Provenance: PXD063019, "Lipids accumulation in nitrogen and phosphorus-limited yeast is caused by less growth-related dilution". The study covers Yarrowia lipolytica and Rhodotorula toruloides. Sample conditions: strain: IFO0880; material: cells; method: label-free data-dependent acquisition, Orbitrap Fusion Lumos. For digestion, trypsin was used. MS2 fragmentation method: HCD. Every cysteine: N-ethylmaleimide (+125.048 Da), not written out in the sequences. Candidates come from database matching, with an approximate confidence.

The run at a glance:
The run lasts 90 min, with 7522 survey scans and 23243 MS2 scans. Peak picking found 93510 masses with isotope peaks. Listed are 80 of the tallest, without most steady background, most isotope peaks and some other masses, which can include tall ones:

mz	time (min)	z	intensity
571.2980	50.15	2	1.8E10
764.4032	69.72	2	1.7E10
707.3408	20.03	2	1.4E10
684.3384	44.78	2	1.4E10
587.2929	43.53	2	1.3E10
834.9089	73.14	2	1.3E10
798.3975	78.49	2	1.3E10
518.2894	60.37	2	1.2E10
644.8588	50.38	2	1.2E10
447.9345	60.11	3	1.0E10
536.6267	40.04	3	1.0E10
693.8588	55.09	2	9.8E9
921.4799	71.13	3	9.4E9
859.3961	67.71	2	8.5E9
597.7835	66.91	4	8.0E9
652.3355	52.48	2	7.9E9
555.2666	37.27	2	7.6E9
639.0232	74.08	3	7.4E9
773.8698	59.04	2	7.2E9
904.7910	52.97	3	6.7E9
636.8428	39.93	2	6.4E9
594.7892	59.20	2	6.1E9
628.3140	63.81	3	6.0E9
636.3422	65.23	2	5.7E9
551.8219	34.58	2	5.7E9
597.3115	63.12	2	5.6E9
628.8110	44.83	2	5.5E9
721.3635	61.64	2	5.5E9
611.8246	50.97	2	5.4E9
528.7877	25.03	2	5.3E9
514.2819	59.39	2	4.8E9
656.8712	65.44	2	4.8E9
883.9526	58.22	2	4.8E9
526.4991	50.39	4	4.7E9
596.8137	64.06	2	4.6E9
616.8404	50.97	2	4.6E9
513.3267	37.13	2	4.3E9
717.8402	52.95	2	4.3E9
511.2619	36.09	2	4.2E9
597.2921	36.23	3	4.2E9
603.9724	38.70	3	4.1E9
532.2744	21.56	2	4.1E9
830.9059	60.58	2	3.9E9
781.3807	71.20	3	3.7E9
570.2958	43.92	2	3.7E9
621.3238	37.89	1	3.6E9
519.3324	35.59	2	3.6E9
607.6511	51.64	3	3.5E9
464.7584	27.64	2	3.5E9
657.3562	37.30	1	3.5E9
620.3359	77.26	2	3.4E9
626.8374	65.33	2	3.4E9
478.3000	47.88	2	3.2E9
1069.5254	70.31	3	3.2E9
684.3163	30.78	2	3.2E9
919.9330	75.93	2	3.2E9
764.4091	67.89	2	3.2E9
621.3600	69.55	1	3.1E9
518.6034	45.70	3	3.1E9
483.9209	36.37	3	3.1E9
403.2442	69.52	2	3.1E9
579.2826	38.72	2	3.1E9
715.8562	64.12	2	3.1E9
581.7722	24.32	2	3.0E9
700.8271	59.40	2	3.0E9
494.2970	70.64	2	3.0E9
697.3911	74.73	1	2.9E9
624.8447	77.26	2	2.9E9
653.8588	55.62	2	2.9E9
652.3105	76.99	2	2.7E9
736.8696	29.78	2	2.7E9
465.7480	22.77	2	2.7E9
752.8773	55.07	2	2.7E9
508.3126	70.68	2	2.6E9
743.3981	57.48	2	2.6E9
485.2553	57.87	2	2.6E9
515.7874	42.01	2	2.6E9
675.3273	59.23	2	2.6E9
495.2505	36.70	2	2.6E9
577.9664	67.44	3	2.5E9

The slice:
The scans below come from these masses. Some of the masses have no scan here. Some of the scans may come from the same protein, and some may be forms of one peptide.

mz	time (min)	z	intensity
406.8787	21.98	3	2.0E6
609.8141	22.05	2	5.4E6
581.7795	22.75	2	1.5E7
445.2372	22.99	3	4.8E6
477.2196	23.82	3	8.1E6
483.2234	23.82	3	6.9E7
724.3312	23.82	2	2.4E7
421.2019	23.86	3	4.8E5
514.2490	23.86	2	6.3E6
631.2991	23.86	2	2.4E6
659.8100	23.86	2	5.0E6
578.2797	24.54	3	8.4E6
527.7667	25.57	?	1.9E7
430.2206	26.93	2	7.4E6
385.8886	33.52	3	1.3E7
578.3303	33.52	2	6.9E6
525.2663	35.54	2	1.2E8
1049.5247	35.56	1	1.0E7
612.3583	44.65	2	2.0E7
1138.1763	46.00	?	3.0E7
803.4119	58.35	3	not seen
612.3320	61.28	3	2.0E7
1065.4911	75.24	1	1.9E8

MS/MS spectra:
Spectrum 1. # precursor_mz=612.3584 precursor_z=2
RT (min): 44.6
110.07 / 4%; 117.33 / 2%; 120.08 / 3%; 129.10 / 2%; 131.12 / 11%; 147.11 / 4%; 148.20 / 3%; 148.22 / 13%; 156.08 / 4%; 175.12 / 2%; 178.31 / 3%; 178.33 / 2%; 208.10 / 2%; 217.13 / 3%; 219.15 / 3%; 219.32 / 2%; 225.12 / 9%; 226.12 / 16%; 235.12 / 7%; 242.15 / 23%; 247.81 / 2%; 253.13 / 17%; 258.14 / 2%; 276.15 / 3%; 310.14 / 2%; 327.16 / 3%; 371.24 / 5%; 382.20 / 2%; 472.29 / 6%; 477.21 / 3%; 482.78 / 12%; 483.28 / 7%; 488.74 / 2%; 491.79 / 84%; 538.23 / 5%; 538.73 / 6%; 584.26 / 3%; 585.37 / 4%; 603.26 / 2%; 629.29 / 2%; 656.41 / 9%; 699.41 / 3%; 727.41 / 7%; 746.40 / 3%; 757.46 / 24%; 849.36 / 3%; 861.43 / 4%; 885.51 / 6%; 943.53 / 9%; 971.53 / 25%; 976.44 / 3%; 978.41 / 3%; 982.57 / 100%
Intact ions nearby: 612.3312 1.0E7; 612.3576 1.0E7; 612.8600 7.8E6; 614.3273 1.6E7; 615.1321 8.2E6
Top hit: LQPQTALTPVR
Confidence: 99%
Source protein: FGENESH: predicted gene_10.166 protein (FGENESH: predicted gene_10.166, A0A0K3CKJ8)
Identified fragments: 175.12: y1, 225.12: b2-NH3, 226.12: int(QP), 242.15: b2, 327.16: int(PQT), 371.24: y3, 472.29: y4, 482.78: y9-H2O++, 483.28: y9-NH3++, 491.79: y9++, 585.37: y5, 656.41: y6, 757.46: y7, 885.51: y8, 982.57: y9

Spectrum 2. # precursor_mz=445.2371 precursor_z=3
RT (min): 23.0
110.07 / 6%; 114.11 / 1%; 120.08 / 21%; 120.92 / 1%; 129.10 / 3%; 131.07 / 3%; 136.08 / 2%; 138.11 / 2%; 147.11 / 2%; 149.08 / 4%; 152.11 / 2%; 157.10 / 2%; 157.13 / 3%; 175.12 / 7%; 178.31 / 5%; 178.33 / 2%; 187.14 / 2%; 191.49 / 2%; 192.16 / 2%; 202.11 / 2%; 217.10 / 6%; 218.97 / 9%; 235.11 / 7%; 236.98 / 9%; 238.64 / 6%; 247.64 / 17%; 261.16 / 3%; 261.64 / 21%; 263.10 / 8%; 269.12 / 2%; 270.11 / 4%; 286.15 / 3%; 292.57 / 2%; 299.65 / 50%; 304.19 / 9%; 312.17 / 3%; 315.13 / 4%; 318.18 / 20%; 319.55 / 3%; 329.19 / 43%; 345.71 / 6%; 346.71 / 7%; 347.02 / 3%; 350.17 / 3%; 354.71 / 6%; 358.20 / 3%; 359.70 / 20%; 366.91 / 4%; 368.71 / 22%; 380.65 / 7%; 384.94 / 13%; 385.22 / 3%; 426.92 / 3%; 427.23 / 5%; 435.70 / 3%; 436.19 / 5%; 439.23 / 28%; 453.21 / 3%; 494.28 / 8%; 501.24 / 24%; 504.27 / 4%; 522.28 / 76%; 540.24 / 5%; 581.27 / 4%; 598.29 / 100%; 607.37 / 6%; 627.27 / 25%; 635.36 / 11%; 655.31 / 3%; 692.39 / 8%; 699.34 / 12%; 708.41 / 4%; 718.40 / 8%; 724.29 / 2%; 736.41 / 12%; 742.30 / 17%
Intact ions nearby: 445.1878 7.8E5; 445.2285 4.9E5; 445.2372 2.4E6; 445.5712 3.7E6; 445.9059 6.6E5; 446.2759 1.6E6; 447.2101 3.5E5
Top hit: ERVHLTPGDGPR
Confidence: 99%
Source protein: Lactonase, 7-bladed beta-propeller-domain containing protein (FGENESH: predicted gene_5.336, A0A0K3CEF4)
Identified fragments: 110.07: immonium H, 175.12: y1, 261.64: b4++, 269.12: b2-NH3, 270.11: int(PGD), 286.15: b2, 299.65: y6++, 318.18: b5++, 329.19: y3, 350.17: y7++, 359.70: b6-H2O++, 368.71: b6++, 385.22: b3, 439.23: precursor-H2O+++, 501.24: y5, 504.27: b4-H2O, 522.28: b4, 581.27: y6-NH3, 598.29: y6, 607.37: a5, 635.36: b5, 699.34: y7, 708.41: a6, 718.40: b6-H2O, 736.41: b6

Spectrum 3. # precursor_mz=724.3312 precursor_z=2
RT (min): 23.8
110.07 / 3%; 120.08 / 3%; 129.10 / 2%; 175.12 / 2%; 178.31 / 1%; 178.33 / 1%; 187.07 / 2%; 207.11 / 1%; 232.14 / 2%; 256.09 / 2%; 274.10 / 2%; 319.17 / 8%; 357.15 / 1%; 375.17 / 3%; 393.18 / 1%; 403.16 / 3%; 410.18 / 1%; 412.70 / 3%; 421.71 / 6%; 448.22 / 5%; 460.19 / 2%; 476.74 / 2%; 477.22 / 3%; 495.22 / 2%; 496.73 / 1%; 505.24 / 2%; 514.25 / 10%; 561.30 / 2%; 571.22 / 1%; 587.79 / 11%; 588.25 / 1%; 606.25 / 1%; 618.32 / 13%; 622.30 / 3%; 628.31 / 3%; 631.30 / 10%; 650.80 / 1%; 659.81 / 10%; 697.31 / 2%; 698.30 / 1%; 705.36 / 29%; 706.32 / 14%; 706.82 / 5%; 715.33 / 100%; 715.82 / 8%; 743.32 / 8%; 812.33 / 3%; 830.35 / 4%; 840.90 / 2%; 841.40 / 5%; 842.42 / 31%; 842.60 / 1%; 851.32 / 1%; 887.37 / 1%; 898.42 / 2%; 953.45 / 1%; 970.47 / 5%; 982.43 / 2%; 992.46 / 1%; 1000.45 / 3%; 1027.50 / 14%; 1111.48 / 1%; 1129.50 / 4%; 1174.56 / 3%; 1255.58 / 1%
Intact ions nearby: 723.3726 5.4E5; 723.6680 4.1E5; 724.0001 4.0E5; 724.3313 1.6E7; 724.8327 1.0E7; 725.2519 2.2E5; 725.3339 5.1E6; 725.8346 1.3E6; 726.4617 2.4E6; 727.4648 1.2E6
Top hit: EGSFGQHSGLESGR
Confidence: 99%
Source protein: BY PROTMAP: gi|647396724|emb|CDR39189.1| RHTO0S04e02630g1_1 [Rhodosporidium toruloides] (FGENESH: predicted gene_9.251, A0A0K3CH50)
Identified fragments: 110.07: immonium H, 120.08: immonium F, 175.12: y1, 187.07: b2, 232.14: y2, 256.09: b3-H2O, 274.10: b3, 319.17: y3, 403.16: b4-H2O, 410.18: int(GQHS), 412.70: y8-H2O++, 421.71: y8++, 448.22: y4, 460.19: b5-H2O, 476.74: y9-H2O++, 505.24: y10-H2O++, 514.25: y10++, 561.30: y5, 587.79: y11++, 588.25: b6-H2O, 606.25: b6, 618.32: y6, 622.30: y12-H2O++, 631.30: y12++, 650.80: y13-H2O++, 659.81: y13++, 705.36: y7, 715.33: precursor-H2O++, 715.82: precursor-NH3++, 743.32: b7, 812.33: b8-H2O, 830.35: b8, 842.42: y8, 887.37: b9, 953.45: y9-NH3, 970.47: y9, 1000.45: b10, 1027.50: y10, 1111.48: b11-H2O, 1129.50: b11, 1174.56: y11

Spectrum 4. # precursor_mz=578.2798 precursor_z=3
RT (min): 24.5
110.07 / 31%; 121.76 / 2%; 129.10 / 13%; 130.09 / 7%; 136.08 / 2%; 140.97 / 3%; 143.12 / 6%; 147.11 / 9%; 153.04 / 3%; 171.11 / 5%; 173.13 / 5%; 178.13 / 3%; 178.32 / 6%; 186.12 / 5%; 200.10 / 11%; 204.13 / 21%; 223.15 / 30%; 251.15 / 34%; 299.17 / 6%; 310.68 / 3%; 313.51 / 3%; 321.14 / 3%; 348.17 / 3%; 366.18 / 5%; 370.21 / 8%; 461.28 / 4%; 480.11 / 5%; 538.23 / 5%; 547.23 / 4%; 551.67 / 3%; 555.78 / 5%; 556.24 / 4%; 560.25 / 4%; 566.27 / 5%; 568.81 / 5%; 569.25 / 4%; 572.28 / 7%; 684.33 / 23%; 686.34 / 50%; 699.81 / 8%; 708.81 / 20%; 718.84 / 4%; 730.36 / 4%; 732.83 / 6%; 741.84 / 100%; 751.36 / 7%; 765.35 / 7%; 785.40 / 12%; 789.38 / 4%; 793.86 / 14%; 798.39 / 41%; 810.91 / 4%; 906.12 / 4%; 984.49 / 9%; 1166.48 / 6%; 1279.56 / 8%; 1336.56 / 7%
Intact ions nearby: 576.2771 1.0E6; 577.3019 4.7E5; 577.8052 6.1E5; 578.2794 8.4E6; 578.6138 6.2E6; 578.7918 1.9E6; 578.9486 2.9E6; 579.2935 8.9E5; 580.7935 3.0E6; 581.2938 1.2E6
Top hit: HLDGAESYRNEGSLGK
Confidence: 99%
Source protein: BY PROTMAP: gi|472587808|gb|EMS25304.1| indole-3-acetaldehyde reductase (NADPH) [Rhodosporidium toruloides NP11] gi|647398869|emb|CDR43119.1| RHTO0S07e08504g1_1 [Rhodosporidium toruloides] (FGENESH: predicted gene_7.284, A0A0K3CGF4)
Identified fragments: 110.07: immonium H, 129.10: y1-H2O, 130.09: y1-NH3, 136.08: immonium Y, 143.12: int(LG-CO), 147.11: y1, 171.11: int(LG), 186.12: y2-H2O, 204.13: y2, 223.15: a2, 251.15: b2, 348.17: b3-H2O, 366.18: b3, 461.28: y5, 555.78: y10++, 572.28: precursor-H2O+++, 684.33: y13++, 686.34: y7-H2O, 699.81: b13-H2O++, 708.81: b13++, 732.83: y14-H2O++, 741.84: y14++, 765.35: b14++, 789.38: y15-H2O++, 793.86: b15++, 798.39: y15++

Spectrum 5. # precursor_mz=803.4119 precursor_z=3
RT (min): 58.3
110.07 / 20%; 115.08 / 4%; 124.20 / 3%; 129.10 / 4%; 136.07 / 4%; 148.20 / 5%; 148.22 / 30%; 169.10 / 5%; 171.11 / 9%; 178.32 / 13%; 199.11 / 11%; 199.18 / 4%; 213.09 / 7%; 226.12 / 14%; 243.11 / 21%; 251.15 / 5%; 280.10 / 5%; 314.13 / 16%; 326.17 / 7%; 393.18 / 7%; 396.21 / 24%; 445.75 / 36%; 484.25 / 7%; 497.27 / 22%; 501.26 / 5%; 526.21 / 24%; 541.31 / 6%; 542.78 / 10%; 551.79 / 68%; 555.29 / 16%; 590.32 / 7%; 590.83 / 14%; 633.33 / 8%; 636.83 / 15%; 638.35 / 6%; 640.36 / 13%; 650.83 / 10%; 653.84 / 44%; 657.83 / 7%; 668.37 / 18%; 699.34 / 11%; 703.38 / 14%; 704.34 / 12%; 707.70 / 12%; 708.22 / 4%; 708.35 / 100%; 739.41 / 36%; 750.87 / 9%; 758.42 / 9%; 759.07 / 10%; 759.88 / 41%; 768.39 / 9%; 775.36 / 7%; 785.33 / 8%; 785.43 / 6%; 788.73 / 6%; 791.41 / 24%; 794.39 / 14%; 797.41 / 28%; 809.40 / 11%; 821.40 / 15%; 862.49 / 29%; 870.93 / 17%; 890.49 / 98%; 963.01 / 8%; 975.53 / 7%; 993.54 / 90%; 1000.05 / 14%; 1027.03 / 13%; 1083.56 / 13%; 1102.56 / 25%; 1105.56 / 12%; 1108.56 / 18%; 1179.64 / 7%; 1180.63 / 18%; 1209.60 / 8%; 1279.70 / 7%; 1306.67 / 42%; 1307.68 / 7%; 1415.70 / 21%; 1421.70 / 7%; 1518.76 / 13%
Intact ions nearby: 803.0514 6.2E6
Top hit: TPTTRPHVPDPTDPEVLAQLHS
Confidence: 99%
Source protein: BY PROTMAP: gi|647396724|emb|CDR39189.1| RHTO0S04e02630g1_1 [Rhodosporidium toruloides] (FGENESH: predicted gene_9.251, A0A0K3CH50)
Identified fragments: 110.07: immonium H, 171.11: a2, 199.11: b2, 213.09: int(PD), 243.11: y2, 251.15: int(LH), 314.13: int(DPT), 326.17: y6-NH3++, 396.21: b7++, 445.75: b8++, 484.25: y4, 497.27: y9++, 526.21: int(PDPTD), 542.78: b10-H2O++, 551.79: b10++, 555.29: y5, 638.35: int(PEVLAQ), 650.83: b12++, 653.84: y12++, 668.37: y6, 699.34: b13-H2O++, 708.35: b13++, 750.87: y14-H2O++, 759.88: y14++, 791.41: b7, 797.41: precursor-H2O+++, 809.40: y15++, 821.40: b15++, 862.49: a8, 870.93: b16++, 890.49: b8, 975.53: y9-H2O, 993.54: y9, 1027.03: b19++, 1083.56: b20++, 1102.56: b10, 1105.56: y20++, 1108.56: y10, 1209.60: y11, 1306.67: y12, 1415.70: b13, 1421.70: y13, 1518.76: y14

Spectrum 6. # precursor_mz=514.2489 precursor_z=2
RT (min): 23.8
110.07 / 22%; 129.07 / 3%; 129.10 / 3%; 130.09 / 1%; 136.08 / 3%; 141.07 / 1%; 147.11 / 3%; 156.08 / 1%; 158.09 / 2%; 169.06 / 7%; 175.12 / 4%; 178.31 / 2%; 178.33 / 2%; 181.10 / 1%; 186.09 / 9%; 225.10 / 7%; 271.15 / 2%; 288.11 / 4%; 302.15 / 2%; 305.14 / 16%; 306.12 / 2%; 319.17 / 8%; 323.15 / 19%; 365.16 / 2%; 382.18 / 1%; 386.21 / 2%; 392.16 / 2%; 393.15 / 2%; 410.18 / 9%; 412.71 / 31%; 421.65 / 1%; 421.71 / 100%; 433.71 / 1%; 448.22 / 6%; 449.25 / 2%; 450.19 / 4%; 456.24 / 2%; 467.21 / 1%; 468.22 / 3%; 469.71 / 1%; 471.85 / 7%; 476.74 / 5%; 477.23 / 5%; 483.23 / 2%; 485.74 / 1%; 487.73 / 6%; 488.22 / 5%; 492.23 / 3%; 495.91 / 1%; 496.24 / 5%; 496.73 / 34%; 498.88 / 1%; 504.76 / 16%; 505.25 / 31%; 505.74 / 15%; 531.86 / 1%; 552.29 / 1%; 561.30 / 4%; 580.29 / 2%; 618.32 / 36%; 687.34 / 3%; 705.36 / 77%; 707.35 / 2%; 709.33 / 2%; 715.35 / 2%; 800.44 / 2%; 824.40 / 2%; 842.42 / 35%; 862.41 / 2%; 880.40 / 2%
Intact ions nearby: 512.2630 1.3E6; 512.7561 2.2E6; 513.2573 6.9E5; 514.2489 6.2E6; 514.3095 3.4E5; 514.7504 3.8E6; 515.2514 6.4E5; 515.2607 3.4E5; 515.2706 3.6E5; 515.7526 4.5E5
Against scan 3, the neutral mass is about 420.16 Da lighter. Shared peaks include scan 3's y1, y3, y4, y5, y6, y7, y8 and y8++. Moved by the same mass: scan 3's b6 to 186.09 (b2 here), b7 to 323.15 (b3 here), b8 to 410.18 (b4 here), b9 to 467.21 (b5 here), b10 to 580.29 (b6 here).
Top hit: GQHSGLESGR
Confidence: 99%
Source protein: BY PROTMAP: gi|647396724|emb|CDR39189.1| RHTO0S04e02630g1_1 [Rhodosporidium toruloides] (FGENESH: predicted gene_9.251, A0A0K3CH50)
Identified fragments: 110.07: immonium H, 158.09: a2, 169.06: b2-NH3, 175.12: y1, 186.09: b2, 225.10: b5-H2O++, 302.15: y3-NH3, 305.14: b3-H2O, 306.12: b3-NH3, 319.17: y3, 323.15: b3, 393.15: b4-NH3, 410.18: b4, 412.71: y8-H2O++, 421.71: y8++, 448.22: y4, 467.21: b5, 476.74: y9-H2O++, 477.23: y9-NH3++, 485.74: y9++, 505.25: precursor-H2O++, 505.74: precursor-NH3++, 552.29: a6, 561.30: y5, 580.29: b6, 618.32: y6, 687.34: y7-H2O, 705.36: y7, 709.33: b7, 824.40: y8-H2O, 842.42: y8

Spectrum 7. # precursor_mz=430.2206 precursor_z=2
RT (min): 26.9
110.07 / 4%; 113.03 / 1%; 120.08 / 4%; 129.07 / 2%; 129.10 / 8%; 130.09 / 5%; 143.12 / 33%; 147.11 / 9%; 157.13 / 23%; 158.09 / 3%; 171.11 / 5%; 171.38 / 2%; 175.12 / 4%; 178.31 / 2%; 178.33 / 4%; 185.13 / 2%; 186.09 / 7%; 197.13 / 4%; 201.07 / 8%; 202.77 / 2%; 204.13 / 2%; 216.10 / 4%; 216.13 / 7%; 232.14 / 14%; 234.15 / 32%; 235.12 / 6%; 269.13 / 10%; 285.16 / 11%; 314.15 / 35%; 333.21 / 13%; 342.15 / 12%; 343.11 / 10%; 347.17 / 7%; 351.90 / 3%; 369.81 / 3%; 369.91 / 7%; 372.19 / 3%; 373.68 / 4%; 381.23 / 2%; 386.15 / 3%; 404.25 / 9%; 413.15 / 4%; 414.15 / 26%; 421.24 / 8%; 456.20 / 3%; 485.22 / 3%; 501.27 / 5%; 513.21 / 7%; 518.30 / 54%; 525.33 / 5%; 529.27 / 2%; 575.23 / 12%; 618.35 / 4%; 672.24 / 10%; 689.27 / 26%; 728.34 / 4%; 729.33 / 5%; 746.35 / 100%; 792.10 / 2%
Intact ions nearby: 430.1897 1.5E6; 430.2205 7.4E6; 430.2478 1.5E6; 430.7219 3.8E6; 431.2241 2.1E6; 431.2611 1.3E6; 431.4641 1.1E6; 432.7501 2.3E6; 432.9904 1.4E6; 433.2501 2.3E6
Top hit: LCNAVSK
Confidence: 99%
Source protein: Alpha-1,4 glucan phosphorylase (FGENESH: predicted gene_5.446, A0A0K3CEU2)
Identified fragments: 129.10: y1-H2O, 130.09: y1-NH3, 147.11: y1, 158.09: int(NA-CO), 186.09: int(NA), 216.13: y2-H2O, 234.15: y2, 314.15: a2, 333.21: y3, 342.15: b2, 343.11: int(CN), 372.19: int(NAVS), 373.68: y6++, 404.25: y4, 414.15: int(CNA), 456.20: b3, 501.27: y5-NH3, 518.30: y5, 728.34: y6-H2O, 729.33: y6-NH3, 746.35: y6
Another precursor seems to contribute: GLNCDGR [z=2] - 171.11: b2, 175.12: y1, 232.14: y2, 285.16: b3, 347.17: y3, 513.21: b4, 575.23: y4, 689.27: y5

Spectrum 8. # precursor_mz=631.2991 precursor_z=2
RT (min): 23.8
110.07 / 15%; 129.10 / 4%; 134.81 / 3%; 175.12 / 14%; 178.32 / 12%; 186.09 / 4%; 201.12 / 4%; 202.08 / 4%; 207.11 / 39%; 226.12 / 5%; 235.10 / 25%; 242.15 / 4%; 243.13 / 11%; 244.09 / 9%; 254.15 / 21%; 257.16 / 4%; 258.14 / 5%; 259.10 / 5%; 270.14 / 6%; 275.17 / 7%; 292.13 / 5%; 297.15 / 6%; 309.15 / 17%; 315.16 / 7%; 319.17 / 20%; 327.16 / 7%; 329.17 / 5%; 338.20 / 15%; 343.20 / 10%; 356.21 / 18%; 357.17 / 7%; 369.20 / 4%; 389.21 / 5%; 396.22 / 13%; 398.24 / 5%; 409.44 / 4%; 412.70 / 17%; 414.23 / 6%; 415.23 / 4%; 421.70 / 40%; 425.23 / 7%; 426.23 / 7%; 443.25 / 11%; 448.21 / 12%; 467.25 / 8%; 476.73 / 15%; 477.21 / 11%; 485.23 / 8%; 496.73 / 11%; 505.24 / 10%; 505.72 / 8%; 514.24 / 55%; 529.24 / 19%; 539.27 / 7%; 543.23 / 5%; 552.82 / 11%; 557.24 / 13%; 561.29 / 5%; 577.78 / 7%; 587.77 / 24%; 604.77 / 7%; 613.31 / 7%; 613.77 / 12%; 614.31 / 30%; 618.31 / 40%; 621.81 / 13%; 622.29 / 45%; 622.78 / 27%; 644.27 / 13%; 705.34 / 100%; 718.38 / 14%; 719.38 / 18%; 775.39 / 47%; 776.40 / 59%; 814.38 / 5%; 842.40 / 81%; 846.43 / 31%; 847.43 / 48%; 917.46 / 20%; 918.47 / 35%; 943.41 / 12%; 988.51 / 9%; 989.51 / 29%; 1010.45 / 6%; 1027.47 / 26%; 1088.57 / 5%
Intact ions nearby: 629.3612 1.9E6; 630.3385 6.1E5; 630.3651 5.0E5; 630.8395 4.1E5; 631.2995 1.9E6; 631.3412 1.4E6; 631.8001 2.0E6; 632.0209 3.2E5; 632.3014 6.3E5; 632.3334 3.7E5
Relative to scan 3, this peptide measures about 186.06 Da lighter. The peaks in common include scan 3's y4, y6, y7, y8, y8++, y10, y10++ and y11++. Shifted by that mass: scan 3's b7 to 557.24 (b5 here), b8 to 644.27 (b6 here), b10 to 814.38 (b8 here), b11 to 943.41 (b9 here).
Top hit: SFGQHSGLESGR
Confidence: 99%
Source protein: BY PROTMAP: gi|647396724|emb|CDR39189.1| RHTO0S04e02630g1_1 [Rhodosporidium toruloides] (FGENESH: predicted gene_9.251, A0A0K3CH50)
Identified fragments: 110.07: immonium H, 175.12: y1, 186.09: int(GQ), 207.11: a2, 235.10: b2, 243.13: int(LE), 258.14: int(SGL), 292.13: b3, 319.17: y3, 412.70: y8-H2O++, 421.70: y8++, 448.21: y4, 476.73: y9-H2O++, 477.21: y9-NH3++, 505.24: y10-H2O++, 505.72: y10-NH3++, 514.24: y10++, 529.24: a5, 557.24: b5, 561.29: y5, 587.77: y11++, 618.31: y6, 622.29: precursor-H2O++, 622.78: precursor-NH3++, 644.27: b6, 705.34: y7, 814.38: b8, 842.40: y8, 943.41: b9, 1010.45: y10-NH3, 1027.47: y10

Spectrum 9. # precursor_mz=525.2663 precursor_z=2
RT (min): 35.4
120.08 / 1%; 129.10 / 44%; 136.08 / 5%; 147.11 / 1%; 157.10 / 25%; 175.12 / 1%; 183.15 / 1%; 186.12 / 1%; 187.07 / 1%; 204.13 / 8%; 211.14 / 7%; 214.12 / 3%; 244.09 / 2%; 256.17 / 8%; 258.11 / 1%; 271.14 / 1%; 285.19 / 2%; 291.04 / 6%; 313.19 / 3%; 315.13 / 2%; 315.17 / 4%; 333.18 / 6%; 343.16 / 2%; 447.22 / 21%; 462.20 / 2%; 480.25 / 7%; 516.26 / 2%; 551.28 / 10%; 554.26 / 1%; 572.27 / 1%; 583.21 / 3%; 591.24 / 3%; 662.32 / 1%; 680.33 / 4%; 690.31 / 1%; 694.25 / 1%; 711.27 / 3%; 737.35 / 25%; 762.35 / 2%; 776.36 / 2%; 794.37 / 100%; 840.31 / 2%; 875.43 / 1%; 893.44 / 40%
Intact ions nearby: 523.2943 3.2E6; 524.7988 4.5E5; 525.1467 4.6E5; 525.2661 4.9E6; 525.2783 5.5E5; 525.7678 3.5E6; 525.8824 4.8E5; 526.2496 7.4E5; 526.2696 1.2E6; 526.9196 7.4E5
Top hit: GVVGGEAFEGK
Confidence: 99%
Source protein: trimethyllysine dioxygenase (AAT19DRAFT_9180, A0A2T0AJF0)
Identified fragments: 120.08: immonium F, 129.10: a2, 147.11: y1, 157.10: b2, 186.12: y2-H2O, 187.07: int(GE), 204.13: y2, 214.12: int(VGG), 244.09: int(GGE), 256.17: b3, 258.11: int(GEA), 285.19: a4, 313.19: b4, 315.13: int(GGEA), 315.17: y3-H2O, 333.18: y3, 343.16: int(VGGE), 447.22: y9++, 480.25: y4, 516.26: precursor-H2O++, 551.28: y5, 662.32: y6-H2O, 680.33: y6, 737.35: y7, 776.36: y8-H2O, 794.37: y8, 875.43: y9-H2O, 893.44: y9

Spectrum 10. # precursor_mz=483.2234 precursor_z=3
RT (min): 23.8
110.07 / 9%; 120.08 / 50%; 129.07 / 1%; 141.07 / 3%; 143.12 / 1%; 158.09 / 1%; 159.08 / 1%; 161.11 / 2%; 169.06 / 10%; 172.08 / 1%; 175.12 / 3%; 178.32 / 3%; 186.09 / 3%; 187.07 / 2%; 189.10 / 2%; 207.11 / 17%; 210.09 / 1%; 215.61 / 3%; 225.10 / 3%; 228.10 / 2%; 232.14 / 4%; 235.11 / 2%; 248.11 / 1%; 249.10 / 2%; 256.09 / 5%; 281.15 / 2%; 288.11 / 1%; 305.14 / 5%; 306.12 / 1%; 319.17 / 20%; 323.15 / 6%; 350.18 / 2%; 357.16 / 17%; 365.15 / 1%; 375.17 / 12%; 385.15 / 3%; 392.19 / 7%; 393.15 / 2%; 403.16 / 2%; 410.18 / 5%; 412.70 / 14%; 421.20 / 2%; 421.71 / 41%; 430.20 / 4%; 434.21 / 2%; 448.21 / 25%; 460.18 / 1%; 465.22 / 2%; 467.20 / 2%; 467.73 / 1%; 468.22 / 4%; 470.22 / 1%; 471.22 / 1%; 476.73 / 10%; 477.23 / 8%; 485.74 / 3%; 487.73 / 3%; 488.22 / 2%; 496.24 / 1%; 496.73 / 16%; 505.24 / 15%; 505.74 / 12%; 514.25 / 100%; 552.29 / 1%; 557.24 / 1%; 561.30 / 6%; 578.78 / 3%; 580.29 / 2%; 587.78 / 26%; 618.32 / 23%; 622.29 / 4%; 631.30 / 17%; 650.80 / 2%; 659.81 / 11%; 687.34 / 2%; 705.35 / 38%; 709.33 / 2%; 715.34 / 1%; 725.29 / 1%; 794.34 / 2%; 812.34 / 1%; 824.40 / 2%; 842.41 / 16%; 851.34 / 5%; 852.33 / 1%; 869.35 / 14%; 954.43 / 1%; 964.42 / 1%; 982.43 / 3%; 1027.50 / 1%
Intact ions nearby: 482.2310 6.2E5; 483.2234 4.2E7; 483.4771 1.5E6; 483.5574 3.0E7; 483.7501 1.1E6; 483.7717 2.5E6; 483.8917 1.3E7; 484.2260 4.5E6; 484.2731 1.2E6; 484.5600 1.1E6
The same neutral mass as scan 3, at another charge and at about the same time. Recurring here: that scan's y7, y8, y8++, y10, y10++, y11++, y12++ and y13++.
Top hit: EGSFGQHSGLESGR
Confidence: 99%
Source protein: BY PROTMAP: gi|647396724|emb|CDR39189.1| RHTO0S04e02630g1_1 [Rhodosporidium toruloides] (FGENESH: predicted gene_9.251, A0A0K3CH50)
Identified fragments: 110.07: immonium H, 120.08: immonium F, 158.09: y1-NH3, 159.08: a2, 169.06: b2-H2O, 175.12: y1, 186.09: int(GQ), 187.07: b2, 207.11: int(SF-CO), 215.61: y4-H2O++, 225.10: int(HS), 232.14: y2, 235.11: int(SF), 256.09: b3-H2O, 281.15: y5++, 319.17: y3, 323.15: int(GQH), 392.19: y11+++, 403.16: b4-H2O, 410.18: int(GQHS), 412.70: y8-H2O++, 421.20: y12+++, 421.71: y8++, 430.20: y4-H2O, 448.21: y4, 460.18: b5-H2O, 470.22: int(FGQH), 476.73: y9-H2O++, 485.74: y9++, 505.24: y10-H2O++, 505.74: y10-NH3++, 514.25: y10++, 561.30: y5, 578.78: y11-H2O++, 587.78: y11++, 618.32: y6, 622.29: y12-H2O++, 631.30: y12++, 650.80: y13-H2O++, 659.81: y13++, 687.34: y7-H2O, 705.35: y7, 812.34: b8-H2O, 824.40: y8-H2O, 842.41: y8, 869.35: b9-H2O, 982.43: b10-H2O, 1027.50: y10

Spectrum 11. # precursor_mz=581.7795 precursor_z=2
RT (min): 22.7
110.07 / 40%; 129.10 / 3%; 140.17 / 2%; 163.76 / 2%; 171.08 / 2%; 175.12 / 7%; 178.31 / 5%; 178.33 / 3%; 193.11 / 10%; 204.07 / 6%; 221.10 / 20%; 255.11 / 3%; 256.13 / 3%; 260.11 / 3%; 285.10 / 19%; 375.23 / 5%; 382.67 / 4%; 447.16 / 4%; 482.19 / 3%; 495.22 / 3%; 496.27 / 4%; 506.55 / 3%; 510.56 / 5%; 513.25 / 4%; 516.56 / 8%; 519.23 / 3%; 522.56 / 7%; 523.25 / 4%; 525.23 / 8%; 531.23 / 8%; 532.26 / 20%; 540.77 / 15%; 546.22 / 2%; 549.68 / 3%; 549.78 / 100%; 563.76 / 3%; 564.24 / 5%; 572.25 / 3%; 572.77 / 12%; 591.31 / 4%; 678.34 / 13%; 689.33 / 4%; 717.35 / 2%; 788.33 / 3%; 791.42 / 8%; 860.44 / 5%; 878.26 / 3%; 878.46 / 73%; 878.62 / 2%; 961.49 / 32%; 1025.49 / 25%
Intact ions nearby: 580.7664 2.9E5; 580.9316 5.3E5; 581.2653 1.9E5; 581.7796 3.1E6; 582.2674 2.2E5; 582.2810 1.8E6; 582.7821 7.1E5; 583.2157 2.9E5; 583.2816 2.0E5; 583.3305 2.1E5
Top hit: HM[Oxidation]SLSSESLR
Confidence: 99%
Source protein: Lactonase, 7-bladed beta-propeller-domain containing protein (FGENESH: predicted gene_5.336, A0A0K3CEF4)
Identified fragments: 110.07: immonium H, 175.12: y1, 221.10: b2-CH4SO, 285.10: b2, 375.23: y3, 513.25: y9++, 549.78: precursor-CH4SO++, 572.25: b5, 572.77: precursor-H2O++, 591.31: y5, 678.34: y6, 788.33: b7, 791.42: y7, 860.44: y8-H2O, 878.46: y8, 961.49: y9-CH4SO, 1025.49: y9

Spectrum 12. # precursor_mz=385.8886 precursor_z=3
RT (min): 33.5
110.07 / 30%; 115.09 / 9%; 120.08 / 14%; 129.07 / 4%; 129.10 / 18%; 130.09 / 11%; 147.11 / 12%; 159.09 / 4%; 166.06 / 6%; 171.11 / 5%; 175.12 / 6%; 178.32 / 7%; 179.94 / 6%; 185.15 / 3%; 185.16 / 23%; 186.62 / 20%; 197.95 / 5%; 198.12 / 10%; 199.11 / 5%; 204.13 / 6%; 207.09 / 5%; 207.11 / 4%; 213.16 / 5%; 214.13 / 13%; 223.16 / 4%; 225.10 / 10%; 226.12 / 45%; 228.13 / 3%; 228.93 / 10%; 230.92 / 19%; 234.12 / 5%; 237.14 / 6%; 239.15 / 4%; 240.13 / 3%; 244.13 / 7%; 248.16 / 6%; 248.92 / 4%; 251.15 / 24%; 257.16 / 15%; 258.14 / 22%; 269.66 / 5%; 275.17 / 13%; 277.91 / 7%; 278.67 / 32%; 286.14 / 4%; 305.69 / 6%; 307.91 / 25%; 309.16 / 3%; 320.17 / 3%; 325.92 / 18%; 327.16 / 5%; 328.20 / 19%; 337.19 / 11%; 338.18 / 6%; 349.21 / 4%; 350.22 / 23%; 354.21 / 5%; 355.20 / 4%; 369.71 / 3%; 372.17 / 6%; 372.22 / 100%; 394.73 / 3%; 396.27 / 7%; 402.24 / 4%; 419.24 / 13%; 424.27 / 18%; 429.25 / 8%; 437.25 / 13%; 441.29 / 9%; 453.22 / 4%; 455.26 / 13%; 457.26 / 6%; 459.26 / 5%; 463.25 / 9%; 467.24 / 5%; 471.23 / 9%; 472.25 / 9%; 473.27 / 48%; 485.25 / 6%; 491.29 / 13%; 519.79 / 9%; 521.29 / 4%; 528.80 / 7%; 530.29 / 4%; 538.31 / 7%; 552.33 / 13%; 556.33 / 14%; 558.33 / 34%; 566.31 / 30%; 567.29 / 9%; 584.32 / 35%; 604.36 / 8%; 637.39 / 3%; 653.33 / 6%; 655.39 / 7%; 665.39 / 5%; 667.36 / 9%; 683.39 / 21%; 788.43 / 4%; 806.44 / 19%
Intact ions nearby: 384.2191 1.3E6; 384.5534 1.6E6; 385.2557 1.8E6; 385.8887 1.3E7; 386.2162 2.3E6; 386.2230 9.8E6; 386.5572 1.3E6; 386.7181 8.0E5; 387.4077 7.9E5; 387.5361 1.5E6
Top hit: VLHSFVTPQK
Confidence: 99%
Source protein: BY PROTMAP: gi|342320602|gb|EGU12541.1| Proteophosphoglycan 5 [Rhodotorula glutinis ATCC 204091] (FGENESH: predicted gene_1.31, A0A0K3C6S8)
Identified fragments: 110.07: immonium H, 120.08: immonium F, 129.10: y1-H2O, 130.09: y1-NH3, 147.11: y1, 171.11: int(TP-CO), 185.16: a2, 186.62: y3++, 198.12: int(PQ-CO), 199.11: int(TP), 207.09: int(HS-H2O), 213.16: b2, 223.16: int(LH-CO), 225.10: int(HS), 226.12: int(PQ), 228.13: y4-H2O++, 237.14: y4++, 251.15: int(LH), 257.16: y2-H2O, 258.14: y2-NH3, 275.17: y2, 309.16: int(TPQ-H2O), 327.16: int(TPQ), 338.18: int(LHS), 350.22: b3, 354.21: y3-H2O, 372.22: y3, 419.24: b4-H2O, 437.25: b4, 455.26: y4-H2O, 463.25: y8-H2O++, 471.23: int(HSFV), 472.25: y8++, 473.27: y4, 485.25: int(LHSF), 519.79: y9-H2O++, 528.80: y9++, 556.33: a5, 566.31: b5-H2O, 584.32: b5, 655.39: a6, 683.39: b6, 788.43: y7-H2O, 806.44: y7

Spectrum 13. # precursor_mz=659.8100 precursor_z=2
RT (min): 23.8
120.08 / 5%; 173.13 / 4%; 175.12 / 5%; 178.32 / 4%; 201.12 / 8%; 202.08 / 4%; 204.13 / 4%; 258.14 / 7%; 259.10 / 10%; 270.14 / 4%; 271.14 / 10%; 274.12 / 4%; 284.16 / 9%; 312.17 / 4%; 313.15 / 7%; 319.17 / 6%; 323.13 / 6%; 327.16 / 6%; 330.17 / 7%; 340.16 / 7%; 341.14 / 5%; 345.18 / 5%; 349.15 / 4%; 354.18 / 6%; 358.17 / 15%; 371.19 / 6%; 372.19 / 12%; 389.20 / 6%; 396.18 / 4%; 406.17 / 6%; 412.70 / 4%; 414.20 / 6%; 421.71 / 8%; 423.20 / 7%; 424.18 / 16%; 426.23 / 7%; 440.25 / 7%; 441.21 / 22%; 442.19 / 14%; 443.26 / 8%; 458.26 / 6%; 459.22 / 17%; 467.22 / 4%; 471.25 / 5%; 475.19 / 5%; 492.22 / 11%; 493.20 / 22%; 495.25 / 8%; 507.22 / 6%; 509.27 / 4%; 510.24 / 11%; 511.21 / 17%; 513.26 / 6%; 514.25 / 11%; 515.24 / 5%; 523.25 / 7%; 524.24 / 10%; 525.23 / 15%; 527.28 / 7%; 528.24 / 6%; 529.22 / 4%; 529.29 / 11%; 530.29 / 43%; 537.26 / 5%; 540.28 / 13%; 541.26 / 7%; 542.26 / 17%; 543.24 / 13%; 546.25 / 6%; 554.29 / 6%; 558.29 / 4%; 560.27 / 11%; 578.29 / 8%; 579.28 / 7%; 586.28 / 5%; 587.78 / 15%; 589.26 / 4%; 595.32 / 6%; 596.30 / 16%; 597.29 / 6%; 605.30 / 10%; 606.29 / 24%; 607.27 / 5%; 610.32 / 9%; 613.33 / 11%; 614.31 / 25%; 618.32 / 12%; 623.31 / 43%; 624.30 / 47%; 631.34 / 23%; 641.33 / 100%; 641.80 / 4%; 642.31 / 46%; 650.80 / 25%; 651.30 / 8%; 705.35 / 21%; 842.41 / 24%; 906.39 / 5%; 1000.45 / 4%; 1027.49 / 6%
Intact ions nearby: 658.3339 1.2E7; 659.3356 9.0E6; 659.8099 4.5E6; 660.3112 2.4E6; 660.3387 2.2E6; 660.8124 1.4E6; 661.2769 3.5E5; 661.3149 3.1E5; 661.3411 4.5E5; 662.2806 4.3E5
Relative to scan 8, this peptide measures about 57.02 Da heavier. The two peak together, so the shorter may have broken off the longer in the ion source. Shared peaks include that scan's y3, y6, y7, y8, y8++, y10, y10++ and y11++. Moved by the same mass: that scan's b3 to 349.15 (b4 here), b9 to 1000.45 (b10 here).
Top hit: GSFGQHSGLESGR
Confidence: 99%
Source protein: BY PROTMAP: gi|647396724|emb|CDR39189.1| RHTO0S04e02630g1_1 [Rhodosporidium toruloides] (FGENESH: predicted gene_9.251, A0A0K3CH50)
Identified fragments: 120.08: immonium F, 175.12: y1, 274.12: b3-H2O, 319.17: y3, 349.15: b4, 412.70: y8-H2O++, 421.71: y8++, 492.22: b10-NH3++, 514.25: y10++, 579.28: y11-NH3++, 587.78: y11++, 618.32: y6, 650.80: precursor-H2O++, 651.30: precursor-NH3++, 705.35: y7, 842.41: y8, 1000.45: b10, 1027.49: y10

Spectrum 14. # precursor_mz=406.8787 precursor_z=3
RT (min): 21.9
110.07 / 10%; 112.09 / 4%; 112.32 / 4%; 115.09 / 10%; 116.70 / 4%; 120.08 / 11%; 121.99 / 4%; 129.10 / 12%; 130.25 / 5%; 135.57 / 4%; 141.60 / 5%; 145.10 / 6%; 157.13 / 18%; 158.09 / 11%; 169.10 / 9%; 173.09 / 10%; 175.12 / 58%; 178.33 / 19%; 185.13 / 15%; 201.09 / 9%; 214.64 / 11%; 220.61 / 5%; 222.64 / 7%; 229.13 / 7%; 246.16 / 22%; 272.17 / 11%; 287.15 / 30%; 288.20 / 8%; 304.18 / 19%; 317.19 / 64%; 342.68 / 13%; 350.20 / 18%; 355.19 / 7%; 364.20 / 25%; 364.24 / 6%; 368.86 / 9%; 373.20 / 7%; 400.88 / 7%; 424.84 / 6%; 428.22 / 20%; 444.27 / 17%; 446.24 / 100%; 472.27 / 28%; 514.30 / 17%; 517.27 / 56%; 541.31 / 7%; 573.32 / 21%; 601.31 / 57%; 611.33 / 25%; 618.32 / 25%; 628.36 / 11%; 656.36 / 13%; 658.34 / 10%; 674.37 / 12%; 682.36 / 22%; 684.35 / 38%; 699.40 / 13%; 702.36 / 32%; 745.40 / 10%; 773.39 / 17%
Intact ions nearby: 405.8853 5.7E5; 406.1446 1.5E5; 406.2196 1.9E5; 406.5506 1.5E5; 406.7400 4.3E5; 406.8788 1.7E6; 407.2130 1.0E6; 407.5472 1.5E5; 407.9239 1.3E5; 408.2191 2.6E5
Top hit: FRPAETAEAAR
Confidence: 99%
Source protein: BY PROTMAP: gi|342320602|gb|EGU12541.1| Proteophosphoglycan 5 [Rhodotorula glutinis ATCC 204091] (FGENESH: predicted gene_1.31, A0A0K3C6S8)
Identified fragments: 112.09: immonium R-NH3, 120.08: immonium F, 145.10: int(TA-CO), 158.09: y1-NH3, 169.10: int(PA), 173.09: int(TA), 175.12: y1, 201.09: int(AE), 229.13: y2-NH3, 246.16: y2, 287.15: b2-NH3, 304.18: b2, 317.19: y3, 342.68: b6-H2O++, 400.88: precursor-H2O+++, 428.22: y4-H2O, 444.27: a4, 446.24: y4, 472.27: b4, 517.27: y5, 573.32: a5, 601.31: b5, 618.32: y6, 674.37: a6, 684.35: b6-H2O, 702.36: b6, 745.40: a7, 773.39: b7

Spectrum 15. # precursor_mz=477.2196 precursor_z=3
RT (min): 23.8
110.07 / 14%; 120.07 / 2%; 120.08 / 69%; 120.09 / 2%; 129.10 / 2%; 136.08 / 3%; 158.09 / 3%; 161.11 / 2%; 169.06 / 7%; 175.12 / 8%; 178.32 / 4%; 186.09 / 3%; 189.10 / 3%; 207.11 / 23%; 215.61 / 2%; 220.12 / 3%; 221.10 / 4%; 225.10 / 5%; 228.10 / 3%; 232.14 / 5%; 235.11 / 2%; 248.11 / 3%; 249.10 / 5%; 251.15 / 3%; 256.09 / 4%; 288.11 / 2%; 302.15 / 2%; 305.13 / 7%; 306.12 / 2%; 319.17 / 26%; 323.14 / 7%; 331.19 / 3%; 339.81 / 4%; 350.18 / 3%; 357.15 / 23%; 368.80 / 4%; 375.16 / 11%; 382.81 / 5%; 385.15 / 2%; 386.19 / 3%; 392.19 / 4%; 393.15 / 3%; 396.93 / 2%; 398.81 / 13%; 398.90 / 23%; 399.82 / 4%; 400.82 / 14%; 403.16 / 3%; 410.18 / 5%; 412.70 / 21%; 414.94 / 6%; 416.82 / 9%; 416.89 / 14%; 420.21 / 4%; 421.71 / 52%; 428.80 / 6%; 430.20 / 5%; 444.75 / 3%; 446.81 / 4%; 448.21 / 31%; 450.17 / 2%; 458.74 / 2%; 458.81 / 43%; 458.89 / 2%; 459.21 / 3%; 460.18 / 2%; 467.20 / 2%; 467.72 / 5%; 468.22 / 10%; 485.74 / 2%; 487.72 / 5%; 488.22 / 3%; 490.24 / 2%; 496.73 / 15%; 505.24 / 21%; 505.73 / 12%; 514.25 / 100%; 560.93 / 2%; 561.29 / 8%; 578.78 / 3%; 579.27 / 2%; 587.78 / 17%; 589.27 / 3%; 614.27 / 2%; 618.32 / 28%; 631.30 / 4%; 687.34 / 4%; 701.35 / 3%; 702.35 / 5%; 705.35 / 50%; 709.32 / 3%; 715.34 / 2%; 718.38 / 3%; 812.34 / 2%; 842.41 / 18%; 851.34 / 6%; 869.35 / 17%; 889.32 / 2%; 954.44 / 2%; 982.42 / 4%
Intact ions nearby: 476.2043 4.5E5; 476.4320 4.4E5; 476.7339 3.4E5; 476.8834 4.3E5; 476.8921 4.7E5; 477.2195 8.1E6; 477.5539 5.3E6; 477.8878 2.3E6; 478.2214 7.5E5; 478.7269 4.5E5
Against scan 3, the neutral mass is about 18.01 Da lighter. Recurring here: that scan's y5, y6, y7, y8, y8++, y10++, y11++ and y12++. Moved by the same mass: that scan's b2 to 169.06, b3 to 256.09, b8 to 812.34, b9 to 869.35.
Top hit: [Glu->pyro-Glu]-EGSFGQHSGLESGR
Confidence: 75%
Could also be: something else 25%
Source protein: BY PROTMAP: gi|647396724|emb|CDR39189.1| RHTO0S04e02630g1_1 [Rhodosporidium toruloides] (FGENESH: predicted gene_9.251, A0A0K3CH50), if the peptide is right
Identified fragments: 110.07: immonium H, 120.08: immonium F, 158.09: y1-NH3, 169.06: b2, 175.12: y1, 186.09: int(GQ), 207.11: int(SF-CO), 215.61: y4-H2O++, 225.10: int(HS), 228.10: a3, 232.14: y2, 235.11: int(SF), 256.09: b3, 302.15: y3-NH3, 319.17: y3, 323.14: int(GQH), 375.16: a4, 385.15: b4-H2O, 392.19: y11+++, 403.16: b4, 410.18: int(GQHS), 412.70: y8-H2O++, 421.71: y8++, 430.20: y4-H2O, 448.21: y4, 460.18: b5, 485.74: y9++, 505.24: y10-H2O++, 505.73: y10-NH3++, 514.25: y10++, 561.29: y5, 578.78: y11-H2O++, 579.27: y11-NH3++, 587.78: y11++, 618.32: y6, 631.30: y12++, 687.34: y7-H2O, 705.35: y7, 812.34: b8, 842.41: y8, 851.34: b9-H2O, 869.35: b9

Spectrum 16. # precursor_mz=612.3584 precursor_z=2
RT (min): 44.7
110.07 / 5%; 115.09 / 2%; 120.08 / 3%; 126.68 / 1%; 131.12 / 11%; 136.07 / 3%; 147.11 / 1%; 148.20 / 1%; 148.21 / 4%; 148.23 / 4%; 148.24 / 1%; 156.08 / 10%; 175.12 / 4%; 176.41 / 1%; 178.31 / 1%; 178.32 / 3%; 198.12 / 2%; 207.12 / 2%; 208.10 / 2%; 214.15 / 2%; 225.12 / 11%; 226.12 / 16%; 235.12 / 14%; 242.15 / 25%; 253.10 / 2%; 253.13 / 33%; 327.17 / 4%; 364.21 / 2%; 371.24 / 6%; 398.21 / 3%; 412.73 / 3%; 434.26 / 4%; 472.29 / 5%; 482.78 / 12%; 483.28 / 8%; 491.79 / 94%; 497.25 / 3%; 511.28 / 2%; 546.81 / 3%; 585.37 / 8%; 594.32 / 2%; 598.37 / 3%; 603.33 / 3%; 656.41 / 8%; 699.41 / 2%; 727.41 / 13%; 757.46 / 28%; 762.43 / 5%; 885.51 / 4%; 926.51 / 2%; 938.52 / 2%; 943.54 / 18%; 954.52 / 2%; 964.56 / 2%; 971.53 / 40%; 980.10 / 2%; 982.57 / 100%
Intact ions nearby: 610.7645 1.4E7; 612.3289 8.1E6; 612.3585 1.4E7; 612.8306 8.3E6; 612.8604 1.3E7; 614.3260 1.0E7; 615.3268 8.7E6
The same precursor as scan 1 and at about the same time. Shared peaks include that scan's y3, y4, y5, y6, y7, y8, y9 and y9++.
Top hit: LQPQTALTPVR
Confidence: 99%
Source protein: FGENESH: predicted gene_10.166 protein (FGENESH: predicted gene_10.166, A0A0K3CKJ8)
Identified fragments: 175.12: y1, 214.15: a2, 225.12: b2-NH3, 226.12: int(QP), 242.15: b2, 327.17: int(PQT), 371.24: y3, 398.21: int(PQTA), 434.26: y8-H2O++, 472.29: y4, 482.78: y9-H2O++, 483.28: y9-NH3++, 491.79: y9++, 546.81: y10-H2O++, 585.37: y5, 656.41: y6, 757.46: y7, 885.51: y8, 964.56: y9-H2O, 982.57: y9

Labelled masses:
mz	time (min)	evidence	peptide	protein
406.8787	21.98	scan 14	FRPAETAEAAR	BY PROTMAP: gi|342320602|gb|EGU12541.1| Proteophosphoglycan 5 [Rhodotorula glutinis ATCC 204091] (A0A0K3C6S8)
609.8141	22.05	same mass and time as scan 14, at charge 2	FRPAETAEAAR	BY PROTMAP: gi|342320602|gb|EGU12541.1| Proteophosphoglycan 5 [Rhodotorula glutinis ATCC 204091] (A0A0K3C6S8)
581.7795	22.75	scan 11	HM[Oxidation]SLSSESLR	Lactonase, 7-bladed beta-propeller-domain containing protein (A0A0K3CEF4)
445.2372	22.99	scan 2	ERVHLTPGDGPR	Lactonase, 7-bladed beta-propeller-domain containing protein (A0A0K3CEF4)
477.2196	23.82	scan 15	[Glu->pyro-Glu]-EGSFGQHSGLESGR (uncertain)	BY PROTMAP: gi|647396724|emb|CDR39189.1| RHTO0S04e02630g1_1 [Rhodosporidium toruloides] (A0A0K3CH50), if the peptide is right
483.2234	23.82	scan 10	EGSFGQHSGLESGR	BY PROTMAP: gi|647396724|emb|CDR39189.1| RHTO0S04e02630g1_1 [Rhodosporidium toruloides] (A0A0K3CH50)
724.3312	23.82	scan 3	EGSFGQHSGLESGR	BY PROTMAP: gi|647396724|emb|CDR39189.1| RHTO0S04e02630g1_1 [Rhodosporidium toruloides] (A0A0K3CH50)
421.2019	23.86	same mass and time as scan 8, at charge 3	SFGQHSGLESGR	BY PROTMAP: gi|647396724|emb|CDR39189.1| RHTO0S04e02630g1_1 [Rhodosporidium toruloides] (A0A0K3CH50)
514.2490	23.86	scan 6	GQHSGLESGR	BY PROTMAP: gi|647396724|emb|CDR39189.1| RHTO0S04e02630g1_1 [Rhodosporidium toruloides] (A0A0K3CH50)
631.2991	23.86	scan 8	SFGQHSGLESGR	BY PROTMAP: gi|647396724|emb|CDR39189.1| RHTO0S04e02630g1_1 [Rhodosporidium toruloides] (A0A0K3CH50)
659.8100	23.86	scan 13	GSFGQHSGLESGR	BY PROTMAP: gi|647396724|emb|CDR39189.1| RHTO0S04e02630g1_1 [Rhodosporidium toruloides] (A0A0K3CH50)
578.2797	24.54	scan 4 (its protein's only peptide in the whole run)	HLDGAESYRNEGSLGK	BY PROTMAP: gi|472587808|gb|EMS25304.1| indole-3-acetaldehyde reductase (NADPH) [Rhodosporidium toruloides NP11] gi|647398869|emb|CDR43119.1| RHTO0S07e08504g1_1 [Rhodosporidium toruloides] (A0A0K3CGF4) (rests on one peptide)
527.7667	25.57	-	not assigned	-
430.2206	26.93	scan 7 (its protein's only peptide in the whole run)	LCNAVSK	Alpha-1,4 glucan phosphorylase (A0A0K3CEU2) (rests on one peptide)
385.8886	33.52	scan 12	VLHSFVTPQK	BY PROTMAP: gi|342320602|gb|EGU12541.1| Proteophosphoglycan 5 [Rhodotorula glutinis ATCC 204091] (A0A0K3C6S8)
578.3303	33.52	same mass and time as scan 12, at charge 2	VLHSFVTPQK	BY PROTMAP: gi|342320602|gb|EGU12541.1| Proteophosphoglycan 5 [Rhodotorula glutinis ATCC 204091] (A0A0K3C6S8)
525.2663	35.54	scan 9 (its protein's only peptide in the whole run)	GVVGGEAFEGK	trimethyllysine dioxygenase (A0A2T0AJF0) (rests on one peptide)
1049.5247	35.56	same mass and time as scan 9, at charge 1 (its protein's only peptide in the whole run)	GVVGGEAFEGK	trimethyllysine dioxygenase (A0A2T0AJF0) (rests on one peptide)
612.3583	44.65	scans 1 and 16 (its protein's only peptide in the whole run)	LQPQTALTPVR	FGENESH: predicted gene_10.166 protein (A0A0K3CKJ8) (rests on one peptide)
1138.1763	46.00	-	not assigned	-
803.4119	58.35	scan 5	TPTTRPHVPDPTDPEVLAQLHS	BY PROTMAP: gi|647396724|emb|CDR39189.1| RHTO0S04e02630g1_1 [Rhodosporidium toruloides] (A0A0K3CH50)
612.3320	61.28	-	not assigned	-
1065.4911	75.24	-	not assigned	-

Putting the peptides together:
- Scans 2 and 11: 2 peptides of Lactonase, 7-bladed beta-propeller-domain containing protein (FGENESH: predicted gene_5.336, A0A0K3CEF4). These scans cover residues 194-205 and 343-352 of its 409 residues.
- Scans 3, 5, 6, 8, 10 and 13: 5 peptides of BY PROTMAP: gi|647396724|emb|CDR39189.1| RHTO0S04e02630g1_1 [Rhodosporidium toruloides] (FGENESH: predicted gene_9.251, A0A0K3CH50). These scans cover residues 165-178 and 759-780 of its 1229 residues. Scan 15 may belong here too.
- Scans 12 and 14: 2 peptides of BY PROTMAP: gi|342320602|gb|EGU12541.1| Proteophosphoglycan 5 [Rhodotorula glutinis ATCC 204091] (FGENESH: predicted gene_1.31, A0A0K3C6S8). These scans cover residues 984-994 and 1440-1449 of its 2006 residues.